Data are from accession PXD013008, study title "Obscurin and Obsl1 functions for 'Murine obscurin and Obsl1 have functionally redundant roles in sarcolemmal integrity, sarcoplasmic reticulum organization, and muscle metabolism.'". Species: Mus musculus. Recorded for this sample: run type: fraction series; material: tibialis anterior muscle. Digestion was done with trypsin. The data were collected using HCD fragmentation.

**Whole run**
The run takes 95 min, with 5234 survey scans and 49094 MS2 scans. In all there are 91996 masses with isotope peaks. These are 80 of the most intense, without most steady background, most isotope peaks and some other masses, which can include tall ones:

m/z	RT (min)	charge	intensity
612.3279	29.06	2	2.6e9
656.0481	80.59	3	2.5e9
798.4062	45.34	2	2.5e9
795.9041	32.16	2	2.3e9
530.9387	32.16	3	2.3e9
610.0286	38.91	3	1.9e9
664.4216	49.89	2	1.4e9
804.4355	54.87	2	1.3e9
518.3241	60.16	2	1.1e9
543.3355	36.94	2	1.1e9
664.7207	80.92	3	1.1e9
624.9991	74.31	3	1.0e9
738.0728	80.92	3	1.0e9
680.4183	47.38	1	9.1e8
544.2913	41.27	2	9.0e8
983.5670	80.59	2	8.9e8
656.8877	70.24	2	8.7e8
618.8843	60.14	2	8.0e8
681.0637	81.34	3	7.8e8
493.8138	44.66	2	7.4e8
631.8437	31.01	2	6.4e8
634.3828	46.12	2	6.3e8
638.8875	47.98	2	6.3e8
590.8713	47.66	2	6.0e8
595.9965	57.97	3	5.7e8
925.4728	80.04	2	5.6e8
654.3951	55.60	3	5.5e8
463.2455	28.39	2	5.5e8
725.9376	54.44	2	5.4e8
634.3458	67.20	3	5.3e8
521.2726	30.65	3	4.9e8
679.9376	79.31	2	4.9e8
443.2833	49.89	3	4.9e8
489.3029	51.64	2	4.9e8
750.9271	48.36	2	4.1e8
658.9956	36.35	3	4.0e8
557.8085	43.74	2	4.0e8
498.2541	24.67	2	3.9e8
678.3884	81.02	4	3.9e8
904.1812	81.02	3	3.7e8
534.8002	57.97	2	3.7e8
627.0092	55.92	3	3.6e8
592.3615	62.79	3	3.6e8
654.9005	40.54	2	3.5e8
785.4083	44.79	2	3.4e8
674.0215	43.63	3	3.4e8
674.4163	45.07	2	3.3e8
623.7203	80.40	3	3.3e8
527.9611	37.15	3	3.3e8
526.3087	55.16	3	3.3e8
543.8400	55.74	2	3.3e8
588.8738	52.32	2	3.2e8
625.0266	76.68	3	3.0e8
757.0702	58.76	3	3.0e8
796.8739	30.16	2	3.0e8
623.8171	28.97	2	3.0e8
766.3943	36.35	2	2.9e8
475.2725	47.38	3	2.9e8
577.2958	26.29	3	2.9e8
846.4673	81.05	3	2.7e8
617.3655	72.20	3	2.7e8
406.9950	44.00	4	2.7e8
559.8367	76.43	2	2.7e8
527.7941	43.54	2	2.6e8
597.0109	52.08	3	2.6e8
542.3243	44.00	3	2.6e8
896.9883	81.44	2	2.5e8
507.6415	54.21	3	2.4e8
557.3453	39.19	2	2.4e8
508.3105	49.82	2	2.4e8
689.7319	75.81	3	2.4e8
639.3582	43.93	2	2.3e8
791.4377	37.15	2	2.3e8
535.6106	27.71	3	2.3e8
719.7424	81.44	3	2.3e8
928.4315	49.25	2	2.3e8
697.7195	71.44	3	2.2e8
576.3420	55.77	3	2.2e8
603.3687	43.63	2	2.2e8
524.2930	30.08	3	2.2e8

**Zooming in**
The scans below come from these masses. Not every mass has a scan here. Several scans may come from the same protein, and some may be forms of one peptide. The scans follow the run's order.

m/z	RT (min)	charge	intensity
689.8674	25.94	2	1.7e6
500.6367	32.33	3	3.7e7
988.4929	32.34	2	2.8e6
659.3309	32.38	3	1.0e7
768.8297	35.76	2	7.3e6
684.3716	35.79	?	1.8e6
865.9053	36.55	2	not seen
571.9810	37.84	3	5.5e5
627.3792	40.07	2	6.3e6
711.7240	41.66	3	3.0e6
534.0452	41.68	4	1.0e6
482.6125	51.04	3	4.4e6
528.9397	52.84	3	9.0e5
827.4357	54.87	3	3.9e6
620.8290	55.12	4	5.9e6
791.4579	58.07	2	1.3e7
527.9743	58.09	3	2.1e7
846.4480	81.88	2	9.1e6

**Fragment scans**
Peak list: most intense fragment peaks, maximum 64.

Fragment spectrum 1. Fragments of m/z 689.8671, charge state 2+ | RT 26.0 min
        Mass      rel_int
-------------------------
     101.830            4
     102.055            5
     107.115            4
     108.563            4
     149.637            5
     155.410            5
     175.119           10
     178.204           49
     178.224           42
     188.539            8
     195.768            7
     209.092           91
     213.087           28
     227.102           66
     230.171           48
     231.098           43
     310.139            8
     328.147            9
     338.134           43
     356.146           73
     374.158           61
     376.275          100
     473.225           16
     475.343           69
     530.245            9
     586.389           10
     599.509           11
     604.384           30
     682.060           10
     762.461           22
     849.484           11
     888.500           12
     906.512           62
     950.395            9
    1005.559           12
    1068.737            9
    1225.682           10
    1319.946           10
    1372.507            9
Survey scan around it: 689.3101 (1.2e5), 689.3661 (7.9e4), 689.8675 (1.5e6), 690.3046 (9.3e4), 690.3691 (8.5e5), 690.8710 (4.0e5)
Top candidate: (+42.01)-TTEVGSASEVK(+229.16) (0.99)
Source protein: Band 4.1-like protein 2 (Epb41l2, O70318)
Identified fragments: 376.275 is y1; 475.343 is y2; 604.384 is y3; 762.461 is y5; 849.484 is y6; 906.512 is y7; 1005.559 is y8; 374.158 is b3; 473.225 is b4; 530.245 is b5; 888.500 is y7-H2O; 227.102 is b2-H2O; 356.146 is b3-H2O; 213.087 is internal TE-H2O; 231.098 is internal TE; 102.055 is imm E; 230.171 is whole tag

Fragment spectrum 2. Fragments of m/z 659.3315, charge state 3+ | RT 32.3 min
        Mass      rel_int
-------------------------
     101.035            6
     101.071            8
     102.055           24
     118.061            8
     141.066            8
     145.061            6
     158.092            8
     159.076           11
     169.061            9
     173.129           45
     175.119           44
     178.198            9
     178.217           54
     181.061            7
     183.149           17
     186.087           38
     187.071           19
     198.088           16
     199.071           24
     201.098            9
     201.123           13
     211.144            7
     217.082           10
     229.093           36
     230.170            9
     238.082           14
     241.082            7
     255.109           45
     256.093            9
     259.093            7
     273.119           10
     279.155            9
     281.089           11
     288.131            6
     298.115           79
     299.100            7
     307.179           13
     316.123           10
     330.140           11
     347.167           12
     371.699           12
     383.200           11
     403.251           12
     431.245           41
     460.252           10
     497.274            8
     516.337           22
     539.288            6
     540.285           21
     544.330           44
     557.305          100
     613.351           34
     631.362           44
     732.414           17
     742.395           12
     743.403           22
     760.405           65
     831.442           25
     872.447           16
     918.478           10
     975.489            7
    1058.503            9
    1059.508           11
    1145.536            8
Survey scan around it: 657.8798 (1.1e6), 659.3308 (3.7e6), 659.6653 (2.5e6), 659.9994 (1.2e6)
Top candidate: (+229.16)-GGSISEASGEESVPLGDR (0.99)
Source protein: Junctional sarcoplasmic reticulum protein 1 (Jsrp1, Q3MI48)
Identified fragments: 175.119 is y1; 347.167 is y3; 460.252 is y4; 557.305 is y5; 279.155 is y5++; 743.403 is y7; 872.447 is y8; 1058.503 is y10; 1145.536 is y11; 431.245 is b3; 544.330 is b4; 631.362 is b5; 760.405 is b6; 831.442 is b7; 918.478 is b8; 975.489 is b9; 158.092 is y1-NH3; 273.119 is y2-NH3; 330.140 is y3-NH3; 539.288 is y5-H2O; 540.285 is y5-NH3; 613.351 is b5-H2O; 742.395 is b6-H2O; 403.251 is a3; 516.337 is a4; 732.414 is a6; 141.066 is internal AS-H2O; 145.061 is internal GS; 159.076 is internal AS; 169.061 is internal GE-H2O; 173.129 is internal SI-CO; 183.149 is internal PL-CO; 187.071 is internal GE; 199.071 is internal SE-H2O; 201.123 is internal SI; 211.144 is internal PL; 217.082 is internal SE; 241.082 is internal EE-H2O; 259.093 is internal EE; 102.055 is imm E; 230.170 is whole tag; 1059.508 is y10 isotope

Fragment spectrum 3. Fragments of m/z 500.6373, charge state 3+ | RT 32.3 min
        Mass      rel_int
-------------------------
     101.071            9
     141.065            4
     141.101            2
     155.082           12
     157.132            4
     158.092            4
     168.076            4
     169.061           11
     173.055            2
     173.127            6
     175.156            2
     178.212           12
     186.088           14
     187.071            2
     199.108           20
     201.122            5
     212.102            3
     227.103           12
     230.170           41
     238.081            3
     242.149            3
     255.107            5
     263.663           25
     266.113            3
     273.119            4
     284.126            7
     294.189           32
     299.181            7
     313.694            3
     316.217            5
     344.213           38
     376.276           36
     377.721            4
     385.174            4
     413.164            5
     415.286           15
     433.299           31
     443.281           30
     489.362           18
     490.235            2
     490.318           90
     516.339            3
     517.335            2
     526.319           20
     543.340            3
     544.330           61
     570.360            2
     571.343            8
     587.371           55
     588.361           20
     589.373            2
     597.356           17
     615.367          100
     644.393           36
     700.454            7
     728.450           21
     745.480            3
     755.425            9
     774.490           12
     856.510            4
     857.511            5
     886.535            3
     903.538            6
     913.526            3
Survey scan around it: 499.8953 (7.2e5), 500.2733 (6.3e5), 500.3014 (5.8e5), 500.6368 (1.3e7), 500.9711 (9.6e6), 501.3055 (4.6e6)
Top candidate: (+229.16)-NVTAIQGPGGK(+229.16) (0.99)
Source protein: Isocitrate dehydrogenase [NAD] subunit alpha, mitochondrial (Idh3a, Q9D6R2)
Identified fragments: 376.276 is y1; 433.299 is y2; 490.318 is y3; 587.371 is y4; 294.189 is y4++; 644.393 is y5; 344.213 is b1; 443.281 is b2; 544.330 is b3; 615.367 is b4; 728.450 is b5; 856.510 is b6; 913.526 is b7; 755.425 is y6-NH3; 526.319 is b3-H2O; 597.356 is b4-H2O; 316.217 is a1; 415.286 is a2; 516.339 is a3; 700.454 is a5; 155.082 is internal GP; 158.092 is internal QG-CO; 173.127 is internal VT-CO; 186.088 is internal QG; 201.122 is internal VT; 212.102 is internal GPG; 242.149 is internal IQ; 101.071 is imm Q; 230.170 is whole tag

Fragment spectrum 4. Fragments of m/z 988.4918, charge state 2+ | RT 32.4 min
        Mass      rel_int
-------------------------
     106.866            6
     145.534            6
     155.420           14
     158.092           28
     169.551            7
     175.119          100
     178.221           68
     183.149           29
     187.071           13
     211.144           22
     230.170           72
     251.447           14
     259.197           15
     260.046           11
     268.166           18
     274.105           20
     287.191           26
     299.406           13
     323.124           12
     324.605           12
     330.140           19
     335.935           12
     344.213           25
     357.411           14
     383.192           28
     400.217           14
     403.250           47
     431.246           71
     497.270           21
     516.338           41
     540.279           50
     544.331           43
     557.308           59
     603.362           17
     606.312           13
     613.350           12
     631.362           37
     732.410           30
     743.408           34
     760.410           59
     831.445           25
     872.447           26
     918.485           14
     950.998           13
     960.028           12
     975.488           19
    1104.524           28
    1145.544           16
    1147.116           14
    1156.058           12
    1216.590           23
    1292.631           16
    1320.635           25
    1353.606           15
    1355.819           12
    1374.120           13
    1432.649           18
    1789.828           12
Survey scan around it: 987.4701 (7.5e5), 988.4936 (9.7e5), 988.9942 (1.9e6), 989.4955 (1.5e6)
The same neutral mass as scan 2, at another charge and at about the same time. Recurring here: scan 2's b7, b8, b9, y1, y5, y7, y8 and y11.
Top candidate: (+229.16)-GGSISEASGEESVPLGDR (0.99)
Source protein: Junctional sarcoplasmic reticulum protein 1 (Jsrp1, Q3MI48)
Identified fragments: 175.119 is y1; 557.308 is y5; 743.408 is y7; 872.447 is y8; 1145.544 is y11; 1216.590 is y12; 1432.649 is y14; 287.191 is b1; 344.213 is b2; 431.246 is b3; 544.331 is b4; 631.362 is b5; 760.410 is b6; 831.445 is b7; 918.485 is b8; 975.488 is b9; 1104.524 is b10; 1320.635 is b12; 158.092 is y1-NH3; 330.140 is y3-NH3; 540.279 is y5-NH3; 613.350 is b5-H2O; 259.197 is a1; 403.250 is a3; 516.338 is a4; 732.410 is a6; 183.149 is internal PL-CO; 187.071 is internal GE; 211.144 is internal PL; 268.166 is internal PLG; 274.105 is internal SGE; 383.192 is internal PLGD; 230.170 is whole tag

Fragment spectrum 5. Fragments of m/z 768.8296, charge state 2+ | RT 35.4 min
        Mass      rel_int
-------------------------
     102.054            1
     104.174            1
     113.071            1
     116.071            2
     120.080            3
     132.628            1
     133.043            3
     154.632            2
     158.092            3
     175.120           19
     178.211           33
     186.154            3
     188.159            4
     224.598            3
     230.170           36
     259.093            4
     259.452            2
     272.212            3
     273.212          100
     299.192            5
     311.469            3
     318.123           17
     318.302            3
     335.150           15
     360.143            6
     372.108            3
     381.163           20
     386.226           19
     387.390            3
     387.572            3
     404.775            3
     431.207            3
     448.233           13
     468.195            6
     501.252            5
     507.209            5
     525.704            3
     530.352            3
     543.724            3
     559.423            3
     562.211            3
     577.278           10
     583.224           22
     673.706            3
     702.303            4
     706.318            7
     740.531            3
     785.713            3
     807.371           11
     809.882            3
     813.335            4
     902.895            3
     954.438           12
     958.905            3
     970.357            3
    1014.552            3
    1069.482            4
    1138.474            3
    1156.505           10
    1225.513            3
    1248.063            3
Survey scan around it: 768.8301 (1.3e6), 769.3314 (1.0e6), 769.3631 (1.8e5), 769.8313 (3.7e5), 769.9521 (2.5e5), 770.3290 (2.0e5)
Top candidate: (+229.16)-C(+47.98)SDFTEEIC(+57.02)R (0.90)
Source protein: Isocitrate dehydrogenase [NAD] subunit alpha, mitochondrial (Idh3a, Q9D6R2)
Identified fragments: 175.120 is y1; 335.150 is y2; 448.233 is y3; 577.278 is y4; 706.318 is y5; 807.371 is y6; 954.438 is y7; 1069.482 is y8; 1156.505 is y9; 381.163 is b1; 468.195 is b2; 583.224 is b3; 158.092 is y1-NH3; 318.123 is y2-NH3; 431.207 is y3-NH3; 1138.474 is y9-H2O; 813.335 is b5-H2O; 360.143 is internal TEE; 507.209 is internal FTEE; 102.054 is imm E; 120.080 is imm F; 133.043 is imm C(cam); 230.170 is whole tag

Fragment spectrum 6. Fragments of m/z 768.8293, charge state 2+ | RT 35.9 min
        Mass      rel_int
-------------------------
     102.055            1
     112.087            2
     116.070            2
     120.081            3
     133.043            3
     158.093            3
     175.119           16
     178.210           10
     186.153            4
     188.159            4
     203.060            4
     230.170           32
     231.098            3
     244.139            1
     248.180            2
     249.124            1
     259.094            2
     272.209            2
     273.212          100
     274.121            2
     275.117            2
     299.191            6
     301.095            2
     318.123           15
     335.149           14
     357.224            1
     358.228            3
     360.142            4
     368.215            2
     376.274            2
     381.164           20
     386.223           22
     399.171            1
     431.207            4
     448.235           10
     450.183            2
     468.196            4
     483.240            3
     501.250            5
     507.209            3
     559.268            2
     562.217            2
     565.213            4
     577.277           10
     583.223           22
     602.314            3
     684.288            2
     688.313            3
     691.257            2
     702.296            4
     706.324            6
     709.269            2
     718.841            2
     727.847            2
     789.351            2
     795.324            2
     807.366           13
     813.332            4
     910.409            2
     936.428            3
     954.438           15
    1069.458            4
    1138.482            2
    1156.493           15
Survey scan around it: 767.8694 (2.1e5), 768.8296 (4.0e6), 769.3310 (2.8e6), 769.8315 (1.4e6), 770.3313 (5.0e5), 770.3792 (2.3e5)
Same precursor as scan 5. Recurring here: scan 5's y2, y3, y4, y5, y6, y7, y8 and y9.
Top candidate: (+229.16)-C(+47.98)SDFTEEIC(+57.02)R (0.90)
Source protein: Isocitrate dehydrogenase [NAD] subunit alpha, mitochondrial (Idh3a, Q9D6R2)
Identified fragments: 175.119 is y1; 335.149 is y2; 448.235 is y3; 577.277 is y4; 706.324 is y5; 807.366 is y6; 954.438 is y7; 1069.458 is y8; 1156.493 is y9; 381.164 is b1; 468.196 is b2; 583.223 is b3; 158.093 is y1-NH3; 318.123 is y2-NH3; 431.207 is y3-NH3; 559.268 is y4-H2O; 688.313 is y5-H2O; 789.351 is y6-H2O; 936.428 is y7-H2O; 1138.482 is y9-H2O; 450.183 is b2-H2O; 565.213 is b3-H2O; 813.332 is b5-H2O; 231.098 is internal TE; 249.124 is internal FT; 259.094 is internal EE; 274.121 is internal IC(+57.02); 360.142 is internal TEE; 507.209 is internal FTEE; 102.055 is imm E; 112.087 is imm R-NH3; 120.081 is imm F; 133.043 is imm C(cam); 230.170 is whole tag

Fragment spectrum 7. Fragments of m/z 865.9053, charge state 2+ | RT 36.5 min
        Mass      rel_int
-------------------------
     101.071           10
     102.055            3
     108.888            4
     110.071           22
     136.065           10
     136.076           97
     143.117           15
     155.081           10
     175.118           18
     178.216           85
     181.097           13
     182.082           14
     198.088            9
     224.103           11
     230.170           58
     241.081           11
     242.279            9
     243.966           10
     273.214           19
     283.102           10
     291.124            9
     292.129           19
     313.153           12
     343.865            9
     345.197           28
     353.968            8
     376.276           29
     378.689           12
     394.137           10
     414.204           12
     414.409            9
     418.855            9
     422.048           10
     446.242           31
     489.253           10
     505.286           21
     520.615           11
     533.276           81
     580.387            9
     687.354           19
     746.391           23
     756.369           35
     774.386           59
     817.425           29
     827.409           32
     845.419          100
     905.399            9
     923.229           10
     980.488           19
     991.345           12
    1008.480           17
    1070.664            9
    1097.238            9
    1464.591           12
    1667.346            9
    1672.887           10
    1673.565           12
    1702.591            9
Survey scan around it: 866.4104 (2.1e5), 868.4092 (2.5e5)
Top candidate: (+229.16)-DTSPGSAYQEGGGLY (0.99)
Source protein: 26S proteasome non-ATPase regulatory subunit 1 (Psmd1, Q3TXS7)
Identified fragments: 182.082 is y1; 345.197 is b1; 446.242 is b2; 533.276 is b3; 687.354 is b5; 774.386 is b6; 845.419 is b7; 1008.480 is b8; 756.369 is b6-H2O; 827.409 is b7-H2O; 505.286 is a3; 746.391 is a6; 817.425 is a7; 980.488 is a8; 155.081 is internal PG; 292.129 is internal YQ; 313.153 is internal PGSA; 101.071 is imm Q; 102.055 is imm E; 136.076 is imm Y; 230.170 is whole tag

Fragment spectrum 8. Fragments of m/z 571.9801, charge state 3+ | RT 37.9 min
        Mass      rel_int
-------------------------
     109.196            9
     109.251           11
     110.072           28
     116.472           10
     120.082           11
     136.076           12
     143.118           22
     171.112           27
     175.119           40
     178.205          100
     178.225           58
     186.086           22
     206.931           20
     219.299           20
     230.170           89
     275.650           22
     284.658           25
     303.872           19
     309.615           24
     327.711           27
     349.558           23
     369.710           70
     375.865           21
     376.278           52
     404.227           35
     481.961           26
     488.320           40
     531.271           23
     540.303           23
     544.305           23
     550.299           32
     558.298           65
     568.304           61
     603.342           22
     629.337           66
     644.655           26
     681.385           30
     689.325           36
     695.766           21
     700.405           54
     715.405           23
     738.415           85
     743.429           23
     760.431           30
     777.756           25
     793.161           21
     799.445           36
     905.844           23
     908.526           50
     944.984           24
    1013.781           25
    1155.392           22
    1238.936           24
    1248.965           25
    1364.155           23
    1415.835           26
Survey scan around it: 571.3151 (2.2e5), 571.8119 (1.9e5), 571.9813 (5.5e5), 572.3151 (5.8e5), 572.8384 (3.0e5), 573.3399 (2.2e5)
Top candidate: (+229.16)-HGGSLGLGLAAM(+15.99)GTAR (0.90)
Source protein: 26S proteasome non-ATPase regulatory subunit 1 (Psmd1, Q3TXS7)
Identified fragments: 175.119 is y1; 404.227 is y4; 568.304 is b4; 284.658 is b4++; 681.385 is b5; 738.415 is b6; 369.710 is b6++; 908.526 is b8; 558.298 is y6-CH4SO; 629.337 is y7-CH4SO; 799.445 is y9-CH4SO; 550.299 is b4-H2O; 275.650 is b4-H2O++; 110.072 is imm H; 230.170 is whole tag

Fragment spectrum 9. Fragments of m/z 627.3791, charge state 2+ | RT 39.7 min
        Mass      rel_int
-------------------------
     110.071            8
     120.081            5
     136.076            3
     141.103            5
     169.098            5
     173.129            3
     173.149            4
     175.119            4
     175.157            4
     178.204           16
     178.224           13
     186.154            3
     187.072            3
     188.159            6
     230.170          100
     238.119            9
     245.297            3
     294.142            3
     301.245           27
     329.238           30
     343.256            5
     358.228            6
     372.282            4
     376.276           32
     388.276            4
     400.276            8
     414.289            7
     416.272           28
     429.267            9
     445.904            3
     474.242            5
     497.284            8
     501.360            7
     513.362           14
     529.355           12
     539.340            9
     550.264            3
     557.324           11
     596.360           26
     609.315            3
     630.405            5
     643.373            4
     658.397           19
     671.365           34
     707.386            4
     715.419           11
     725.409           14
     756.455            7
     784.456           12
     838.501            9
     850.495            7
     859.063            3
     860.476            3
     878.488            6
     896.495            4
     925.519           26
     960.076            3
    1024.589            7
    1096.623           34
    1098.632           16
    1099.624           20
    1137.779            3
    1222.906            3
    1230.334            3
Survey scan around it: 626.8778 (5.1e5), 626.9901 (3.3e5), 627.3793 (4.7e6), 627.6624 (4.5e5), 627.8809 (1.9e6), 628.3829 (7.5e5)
Top candidate: (+229.16)-VSIEGYK(+229.16) (0.99)
Source protein: Isocitrate dehydrogenase [NAD] subunit alpha, mitochondrial (Idh3a, Q9D6R2)
Identified fragments: 376.276 is y1; 539.340 is y2; 596.360 is y3; 725.409 is y4; 925.519 is y6; 329.238 is b1; 416.272 is b2; 529.355 is b3; 658.397 is b4; 715.419 is b5; 878.488 is b6; 707.386 is y4-H2O; 860.476 is b6-H2O; 301.245 is a1; 388.276 is a2; 501.360 is a3; 630.405 is a4; 136.076 is imm Y; 230.170 is whole tag

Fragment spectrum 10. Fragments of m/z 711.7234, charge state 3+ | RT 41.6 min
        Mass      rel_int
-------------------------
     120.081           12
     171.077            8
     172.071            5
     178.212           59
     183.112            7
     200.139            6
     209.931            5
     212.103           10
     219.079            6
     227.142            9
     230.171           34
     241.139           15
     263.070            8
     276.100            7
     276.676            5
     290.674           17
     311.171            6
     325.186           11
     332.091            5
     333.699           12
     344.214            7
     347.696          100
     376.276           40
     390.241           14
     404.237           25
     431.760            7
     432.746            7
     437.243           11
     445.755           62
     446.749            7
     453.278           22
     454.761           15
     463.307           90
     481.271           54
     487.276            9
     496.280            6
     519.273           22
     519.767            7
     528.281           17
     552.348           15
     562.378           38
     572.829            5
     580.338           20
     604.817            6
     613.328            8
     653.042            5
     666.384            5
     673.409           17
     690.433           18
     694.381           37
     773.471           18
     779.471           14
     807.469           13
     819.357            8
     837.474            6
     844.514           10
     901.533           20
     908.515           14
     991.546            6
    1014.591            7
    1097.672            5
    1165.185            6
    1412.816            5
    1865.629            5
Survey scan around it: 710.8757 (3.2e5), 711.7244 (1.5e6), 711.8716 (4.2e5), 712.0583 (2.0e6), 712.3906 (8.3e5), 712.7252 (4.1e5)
Top candidate: (+229.16)-GGHVNLTM(+15.99)LGAM(+15.99)QVSK(+229.16) (0.99)
Source protein: Succinyl-CoA:3-ketoacid coenzyme A transferase 1, mitochondrial (Oxct1, Q9D0K2)
Identified fragments: 376.276 is y1; 463.307 is y2; 562.378 is y3; 690.433 is y4; 837.474 is y5; 344.214 is b2; 481.271 is b3; 241.139 is b3++; 580.338 is b4; 290.674 is b4++; 694.381 is b5; 347.696 is b5++; 807.469 is b6; 404.237 is b6++; 908.515 is b7; 454.761 is b7++; 528.281 is b8++; 613.328 is b10++; 673.409 is y4-NH3; 773.471 is y5-CH4SO; 844.514 is y6-CH4SO; 901.533 is y7-CH4SO; 445.755 is b7-H2O++; 519.273 is b8-H2O++; 519.767 is b8-NH3++; 604.817 is b10-NH3++; 453.278 is a3; 552.348 is a4; 779.471 is a6; 219.079 is internal AM(+15.99); 276.100 is internal M(+15.99)Q; 230.171 is whole tag

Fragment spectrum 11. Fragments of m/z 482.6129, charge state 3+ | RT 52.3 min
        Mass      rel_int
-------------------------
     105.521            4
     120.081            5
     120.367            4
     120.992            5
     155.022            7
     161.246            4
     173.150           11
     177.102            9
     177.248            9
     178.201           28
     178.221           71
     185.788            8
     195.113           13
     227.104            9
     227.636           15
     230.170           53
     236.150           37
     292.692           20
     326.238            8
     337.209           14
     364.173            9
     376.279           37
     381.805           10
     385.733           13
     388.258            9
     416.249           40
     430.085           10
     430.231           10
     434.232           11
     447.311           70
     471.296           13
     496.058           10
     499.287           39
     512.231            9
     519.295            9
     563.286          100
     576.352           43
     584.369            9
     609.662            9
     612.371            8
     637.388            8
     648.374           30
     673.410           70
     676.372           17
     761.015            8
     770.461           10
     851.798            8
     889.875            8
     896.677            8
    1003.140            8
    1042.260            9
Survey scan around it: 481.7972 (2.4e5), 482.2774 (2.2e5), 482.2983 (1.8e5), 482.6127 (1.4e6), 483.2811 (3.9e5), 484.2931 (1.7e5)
Top candidate: (+229.16)-WM(+15.99)IPPEAK(+229.16) (0.99)
Source protein: Isocitrate dehydrogenase [NAD] subunit alpha, mitochondrial (Idh3a, Q9D6R2)
Identified fragments: 376.279 is y1; 447.311 is y2; 576.352 is y3; 673.410 is y4; 337.209 is y4++; 770.461 is y5; 385.733 is y5++; 416.249 is b1; 563.286 is b2; 676.372 is b3; 499.287 is b2-CH4SO; 612.371 is b3-CH4SO; 388.258 is a1; 648.374 is a3; 195.113 is internal PP; 227.104 is internal PE; 230.170 is whole tag

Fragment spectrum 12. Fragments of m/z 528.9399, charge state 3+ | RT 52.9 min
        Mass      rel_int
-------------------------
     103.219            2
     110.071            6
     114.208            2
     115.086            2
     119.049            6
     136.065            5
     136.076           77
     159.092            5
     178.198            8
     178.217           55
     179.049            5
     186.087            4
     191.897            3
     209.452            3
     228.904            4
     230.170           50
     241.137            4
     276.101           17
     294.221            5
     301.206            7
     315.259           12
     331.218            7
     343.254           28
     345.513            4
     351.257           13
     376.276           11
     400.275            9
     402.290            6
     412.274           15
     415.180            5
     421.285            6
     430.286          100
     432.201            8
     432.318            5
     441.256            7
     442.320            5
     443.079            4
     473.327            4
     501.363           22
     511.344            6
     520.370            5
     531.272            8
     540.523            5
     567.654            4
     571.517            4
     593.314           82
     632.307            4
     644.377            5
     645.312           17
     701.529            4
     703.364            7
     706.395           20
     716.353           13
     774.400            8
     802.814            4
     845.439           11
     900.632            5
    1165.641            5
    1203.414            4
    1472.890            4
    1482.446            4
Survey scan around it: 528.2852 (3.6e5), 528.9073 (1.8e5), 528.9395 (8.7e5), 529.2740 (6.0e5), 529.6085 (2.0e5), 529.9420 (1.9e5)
Top candidate: (+229.16)-TFDLYANVRPC(+57.02) (0.99)
Source protein: Isocitrate dehydrogenase [NAD] subunit alpha, mitochondrial (Idh3a, Q9D6R2)
Identified fragments: 179.049 is y1; 276.101 is y2; 432.201 is y3; 531.272 is y4; 645.312 is y5; 716.353 is y6; 331.218 is b1; 593.314 is b3; 706.395 is b4; 415.180 is y3-NH3; 441.256 is internal ANVR; 136.076 is imm Y; 230.170 is whole tag

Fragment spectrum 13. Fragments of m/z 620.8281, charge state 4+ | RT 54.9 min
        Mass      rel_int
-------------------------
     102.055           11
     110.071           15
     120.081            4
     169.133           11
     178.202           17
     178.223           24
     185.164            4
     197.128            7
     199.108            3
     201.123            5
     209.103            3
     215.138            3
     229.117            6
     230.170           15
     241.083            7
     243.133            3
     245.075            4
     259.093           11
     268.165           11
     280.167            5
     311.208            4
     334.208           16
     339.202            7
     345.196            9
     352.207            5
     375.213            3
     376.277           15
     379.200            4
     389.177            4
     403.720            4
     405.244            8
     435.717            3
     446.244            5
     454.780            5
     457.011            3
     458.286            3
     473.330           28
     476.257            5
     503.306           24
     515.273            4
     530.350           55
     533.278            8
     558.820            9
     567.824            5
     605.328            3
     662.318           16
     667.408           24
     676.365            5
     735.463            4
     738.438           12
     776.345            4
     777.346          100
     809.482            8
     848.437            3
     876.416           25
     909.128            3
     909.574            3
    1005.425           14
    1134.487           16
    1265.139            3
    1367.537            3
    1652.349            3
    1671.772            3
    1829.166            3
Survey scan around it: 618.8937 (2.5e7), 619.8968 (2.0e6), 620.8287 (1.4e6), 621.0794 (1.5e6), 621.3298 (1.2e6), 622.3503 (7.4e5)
Top candidate: (+229.16)-DTSEDVEELVEPVAAHGPK(+229.16) (0.99)
Source protein: 26S proteasome non-ATPase regulatory subunit 1 (Psmd1, Q3TXS7)
Identified fragments: 376.277 is y1; 473.330 is y2; 530.350 is y3; 667.408 is y4; 334.208 is y4++; 738.438 is y5; 809.482 is y6; 405.244 is y6++; 454.780 is y7++; 503.306 is y8++; 567.824 is y9++; 345.196 is b1; 446.244 is b2; 533.278 is b3; 662.318 is b4; 777.346 is b5; 876.416 is b6; 558.820 is y9-H2O++; 169.133 is internal PV-CO; 197.128 is internal PV; 201.123 is internal VE-CO; 209.103 is internal AH; 215.138 is internal EL-CO; 229.117 is internal VE; 241.083 is internal EE-H2O; 243.133 is internal EL; 245.075 is internal ED; 259.093 is internal EE; 268.165 is internal PVA; 339.202 is internal PVAA; 102.055 is imm E; 110.071 is imm H; 230.170 is whole tag

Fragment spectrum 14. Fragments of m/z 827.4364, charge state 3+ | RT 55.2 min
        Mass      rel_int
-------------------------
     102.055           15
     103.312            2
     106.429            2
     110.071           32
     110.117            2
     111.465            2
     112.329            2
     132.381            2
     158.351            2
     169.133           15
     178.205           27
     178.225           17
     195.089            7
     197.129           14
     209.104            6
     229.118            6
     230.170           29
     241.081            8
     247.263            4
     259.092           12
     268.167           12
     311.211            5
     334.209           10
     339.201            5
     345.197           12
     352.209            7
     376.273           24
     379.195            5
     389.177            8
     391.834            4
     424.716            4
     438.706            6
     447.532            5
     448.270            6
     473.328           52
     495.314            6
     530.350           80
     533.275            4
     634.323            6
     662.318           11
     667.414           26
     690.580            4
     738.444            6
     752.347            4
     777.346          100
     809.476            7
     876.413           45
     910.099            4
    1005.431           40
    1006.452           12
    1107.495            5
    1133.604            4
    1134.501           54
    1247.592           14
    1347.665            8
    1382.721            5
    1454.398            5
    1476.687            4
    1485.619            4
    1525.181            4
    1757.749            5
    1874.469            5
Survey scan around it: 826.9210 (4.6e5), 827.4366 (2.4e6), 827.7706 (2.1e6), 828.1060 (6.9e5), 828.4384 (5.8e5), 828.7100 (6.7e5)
Same neutral mass as scan 13, at another charge and at about the same time. The peaks in common include scan 13's b6, y1, y2, y3, y4, y4++, y5 and y6.
Top candidate: (+229.16)-DTSEDVEELVEPVAAHGPK(+229.16) (0.99)
Source protein: 26S proteasome non-ATPase regulatory subunit 1 (Psmd1, Q3TXS7)
Identified fragments: 376.273 is y1; 473.328 is y2; 530.350 is y3; 667.414 is y4; 334.209 is y4++; 738.444 is y5; 809.476 is y6; 345.197 is b1; 533.275 is b3; 662.318 is b4; 777.346 is b5; 876.413 is b6; 1134.501 is b8; 1247.592 is b9; 634.323 is a4; 169.133 is internal PV-CO; 195.089 is internal HG; 197.129 is internal PV; 209.104 is internal AH; 229.118 is internal VE; 241.081 is internal EE-H2O; 259.092 is internal EE; 268.167 is internal PVA; 339.201 is internal PVAA; 102.055 is imm E; 110.071 is imm H; 230.170 is whole tag

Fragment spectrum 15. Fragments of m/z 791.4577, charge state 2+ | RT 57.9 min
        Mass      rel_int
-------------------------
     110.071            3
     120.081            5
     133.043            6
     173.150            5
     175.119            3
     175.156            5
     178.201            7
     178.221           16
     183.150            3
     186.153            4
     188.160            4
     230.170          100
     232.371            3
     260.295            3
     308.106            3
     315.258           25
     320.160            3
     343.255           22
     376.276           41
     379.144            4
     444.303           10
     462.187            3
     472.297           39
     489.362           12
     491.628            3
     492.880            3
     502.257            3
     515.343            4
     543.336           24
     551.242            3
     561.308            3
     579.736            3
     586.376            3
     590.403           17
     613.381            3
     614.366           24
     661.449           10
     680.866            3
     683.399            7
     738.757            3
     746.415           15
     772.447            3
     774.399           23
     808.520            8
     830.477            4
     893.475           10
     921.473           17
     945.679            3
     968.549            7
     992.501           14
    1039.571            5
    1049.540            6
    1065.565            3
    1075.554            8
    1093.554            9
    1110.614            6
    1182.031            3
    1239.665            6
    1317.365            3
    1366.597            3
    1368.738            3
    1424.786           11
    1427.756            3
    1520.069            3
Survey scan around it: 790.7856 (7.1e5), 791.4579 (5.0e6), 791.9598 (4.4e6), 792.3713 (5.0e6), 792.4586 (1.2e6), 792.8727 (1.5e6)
Top candidate: (+229.16)-IEAAC(+57.02)FATIK(+229.16) (0.99)
Source protein: Isocitrate dehydrogenase [NAD] subunit alpha, mitochondrial (Idh3a, Q9D6R2)
Identified fragments: 376.276 is y1; 489.362 is y2; 590.403 is y3; 661.449 is y4; 808.520 is y5; 968.549 is y6; 1039.571 is y7; 1110.614 is y8; 1239.665 is y9; 343.255 is b1; 472.297 is b2; 543.336 is b3; 614.366 is b4; 774.399 is b5; 921.473 is b6; 992.501 is b7; 1093.554 is b8; 1075.554 is b8-H2O; 315.258 is a1; 444.303 is a2; 515.343 is a3; 586.376 is a4; 893.475 is a6; 1065.565 is a8; 308.106 is internal C(+57.02)F; 320.160 is internal FAT; 379.144 is internal AC(+57.02)F; 120.081 is imm F; 133.043 is imm C(cam); 230.170 is whole tag

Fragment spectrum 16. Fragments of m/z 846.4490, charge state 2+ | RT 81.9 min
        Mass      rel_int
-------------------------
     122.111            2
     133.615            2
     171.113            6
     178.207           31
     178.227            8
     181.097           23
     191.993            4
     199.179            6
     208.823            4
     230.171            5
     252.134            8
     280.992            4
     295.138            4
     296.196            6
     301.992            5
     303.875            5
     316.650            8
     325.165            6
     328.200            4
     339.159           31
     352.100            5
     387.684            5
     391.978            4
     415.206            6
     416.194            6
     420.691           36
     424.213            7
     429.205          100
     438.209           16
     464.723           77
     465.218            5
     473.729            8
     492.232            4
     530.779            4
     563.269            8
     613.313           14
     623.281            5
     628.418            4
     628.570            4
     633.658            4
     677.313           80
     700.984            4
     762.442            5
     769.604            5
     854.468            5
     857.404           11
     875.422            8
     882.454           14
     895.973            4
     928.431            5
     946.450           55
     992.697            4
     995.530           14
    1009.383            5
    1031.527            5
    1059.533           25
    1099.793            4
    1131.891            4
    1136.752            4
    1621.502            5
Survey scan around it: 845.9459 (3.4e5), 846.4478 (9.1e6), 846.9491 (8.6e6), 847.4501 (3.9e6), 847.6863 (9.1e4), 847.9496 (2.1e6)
Top candidate: (+229.16)-DM(+15.99)ANPTALLLSAVM (0.85)
Source protein: Isocitrate dehydrogenase [NAD] subunit alpha, mitochondrial (Idh3a, Q9D6R2)
Identified fragments: 492.232 is b2; 563.269 is b3; 677.313 is b4; 946.450 is b7; 1059.533 is b8; 613.313 is b4-CH4SO; 857.404 is b6-H2O; 882.454 is b7-CH4SO; 928.431 is b7-H2O; 995.530 is b8-CH4SO; 230.171 is whole tag

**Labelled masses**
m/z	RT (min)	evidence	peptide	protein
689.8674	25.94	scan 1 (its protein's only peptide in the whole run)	(+42.01)-TTEVGSASEVK(+229.16)	Epb41l2 (rests on one peptide)
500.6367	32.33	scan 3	(+229.16)-NVTAIQGPGGK(+229.16)	Idh3a
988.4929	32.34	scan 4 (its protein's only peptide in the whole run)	(+229.16)-GGSISEASGEESVPLGDR	Jsrp1 (rests on one peptide)
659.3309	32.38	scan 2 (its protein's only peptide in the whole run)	(+229.16)-GGSISEASGEESVPLGDR	Jsrp1 (rests on one peptide)
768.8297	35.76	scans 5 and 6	(+229.16)-C(+47.98)SDFTEEIC(+57.02)R	Idh3a
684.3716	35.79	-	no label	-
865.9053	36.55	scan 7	(+229.16)-DTSPGSAYQEGGGLY	Psmd1
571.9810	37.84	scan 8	(+229.16)-HGGSLGLGLAAM(+15.99)GTAR	Psmd1
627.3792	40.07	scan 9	(+229.16)-VSIEGYK(+229.16)	Idh3a
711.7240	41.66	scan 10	(+229.16)-GGHVNLTM(+15.99)LGAM(+15.99)QVSK(+229.16)	Oxct1
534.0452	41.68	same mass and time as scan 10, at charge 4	(+229.16)-GGHVNLTM(+15.99)LGAM(+15.99)QVSK(+229.16)	Oxct1
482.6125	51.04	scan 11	(+229.16)-WM(+15.99)IPPEAK(+229.16)	Idh3a
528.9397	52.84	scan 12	(+229.16)-TFDLYANVRPC(+57.02)	Idh3a
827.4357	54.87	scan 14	(+229.16)-DTSEDVEELVEPVAAHGPK(+229.16)	Psmd1
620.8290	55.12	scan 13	(+229.16)-DTSEDVEELVEPVAAHGPK(+229.16)	Psmd1
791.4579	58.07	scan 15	(+229.16)-IEAAC(+57.02)FATIK(+229.16)	Idh3a
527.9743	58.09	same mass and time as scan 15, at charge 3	(+229.16)-IEAAC(+57.02)FATIK(+229.16)	Idh3a
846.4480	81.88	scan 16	(+229.16)-DM(+15.99)ANPTALLLSAVM	Idh3a

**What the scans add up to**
- Scans 3, 5, 6, 9, 11, 12, 15 and 16: 7 peptides of Isocitrate dehydrogenase [NAD] subunit alpha, mitochondrial (Idh3a, Q9D6R2). These scans cover residues 67-85, 117-134, 300-313, 327-336 and 351-360 of its 366 residues.
- Scans 7, 8, 13 and 14: 3 peptides of 26S proteasome non-ATPase regulatory subunit 1 (Psmd1, Q3TXS7). These scans cover residues 430-444, 475-490 and 916-934 of its 953 residues.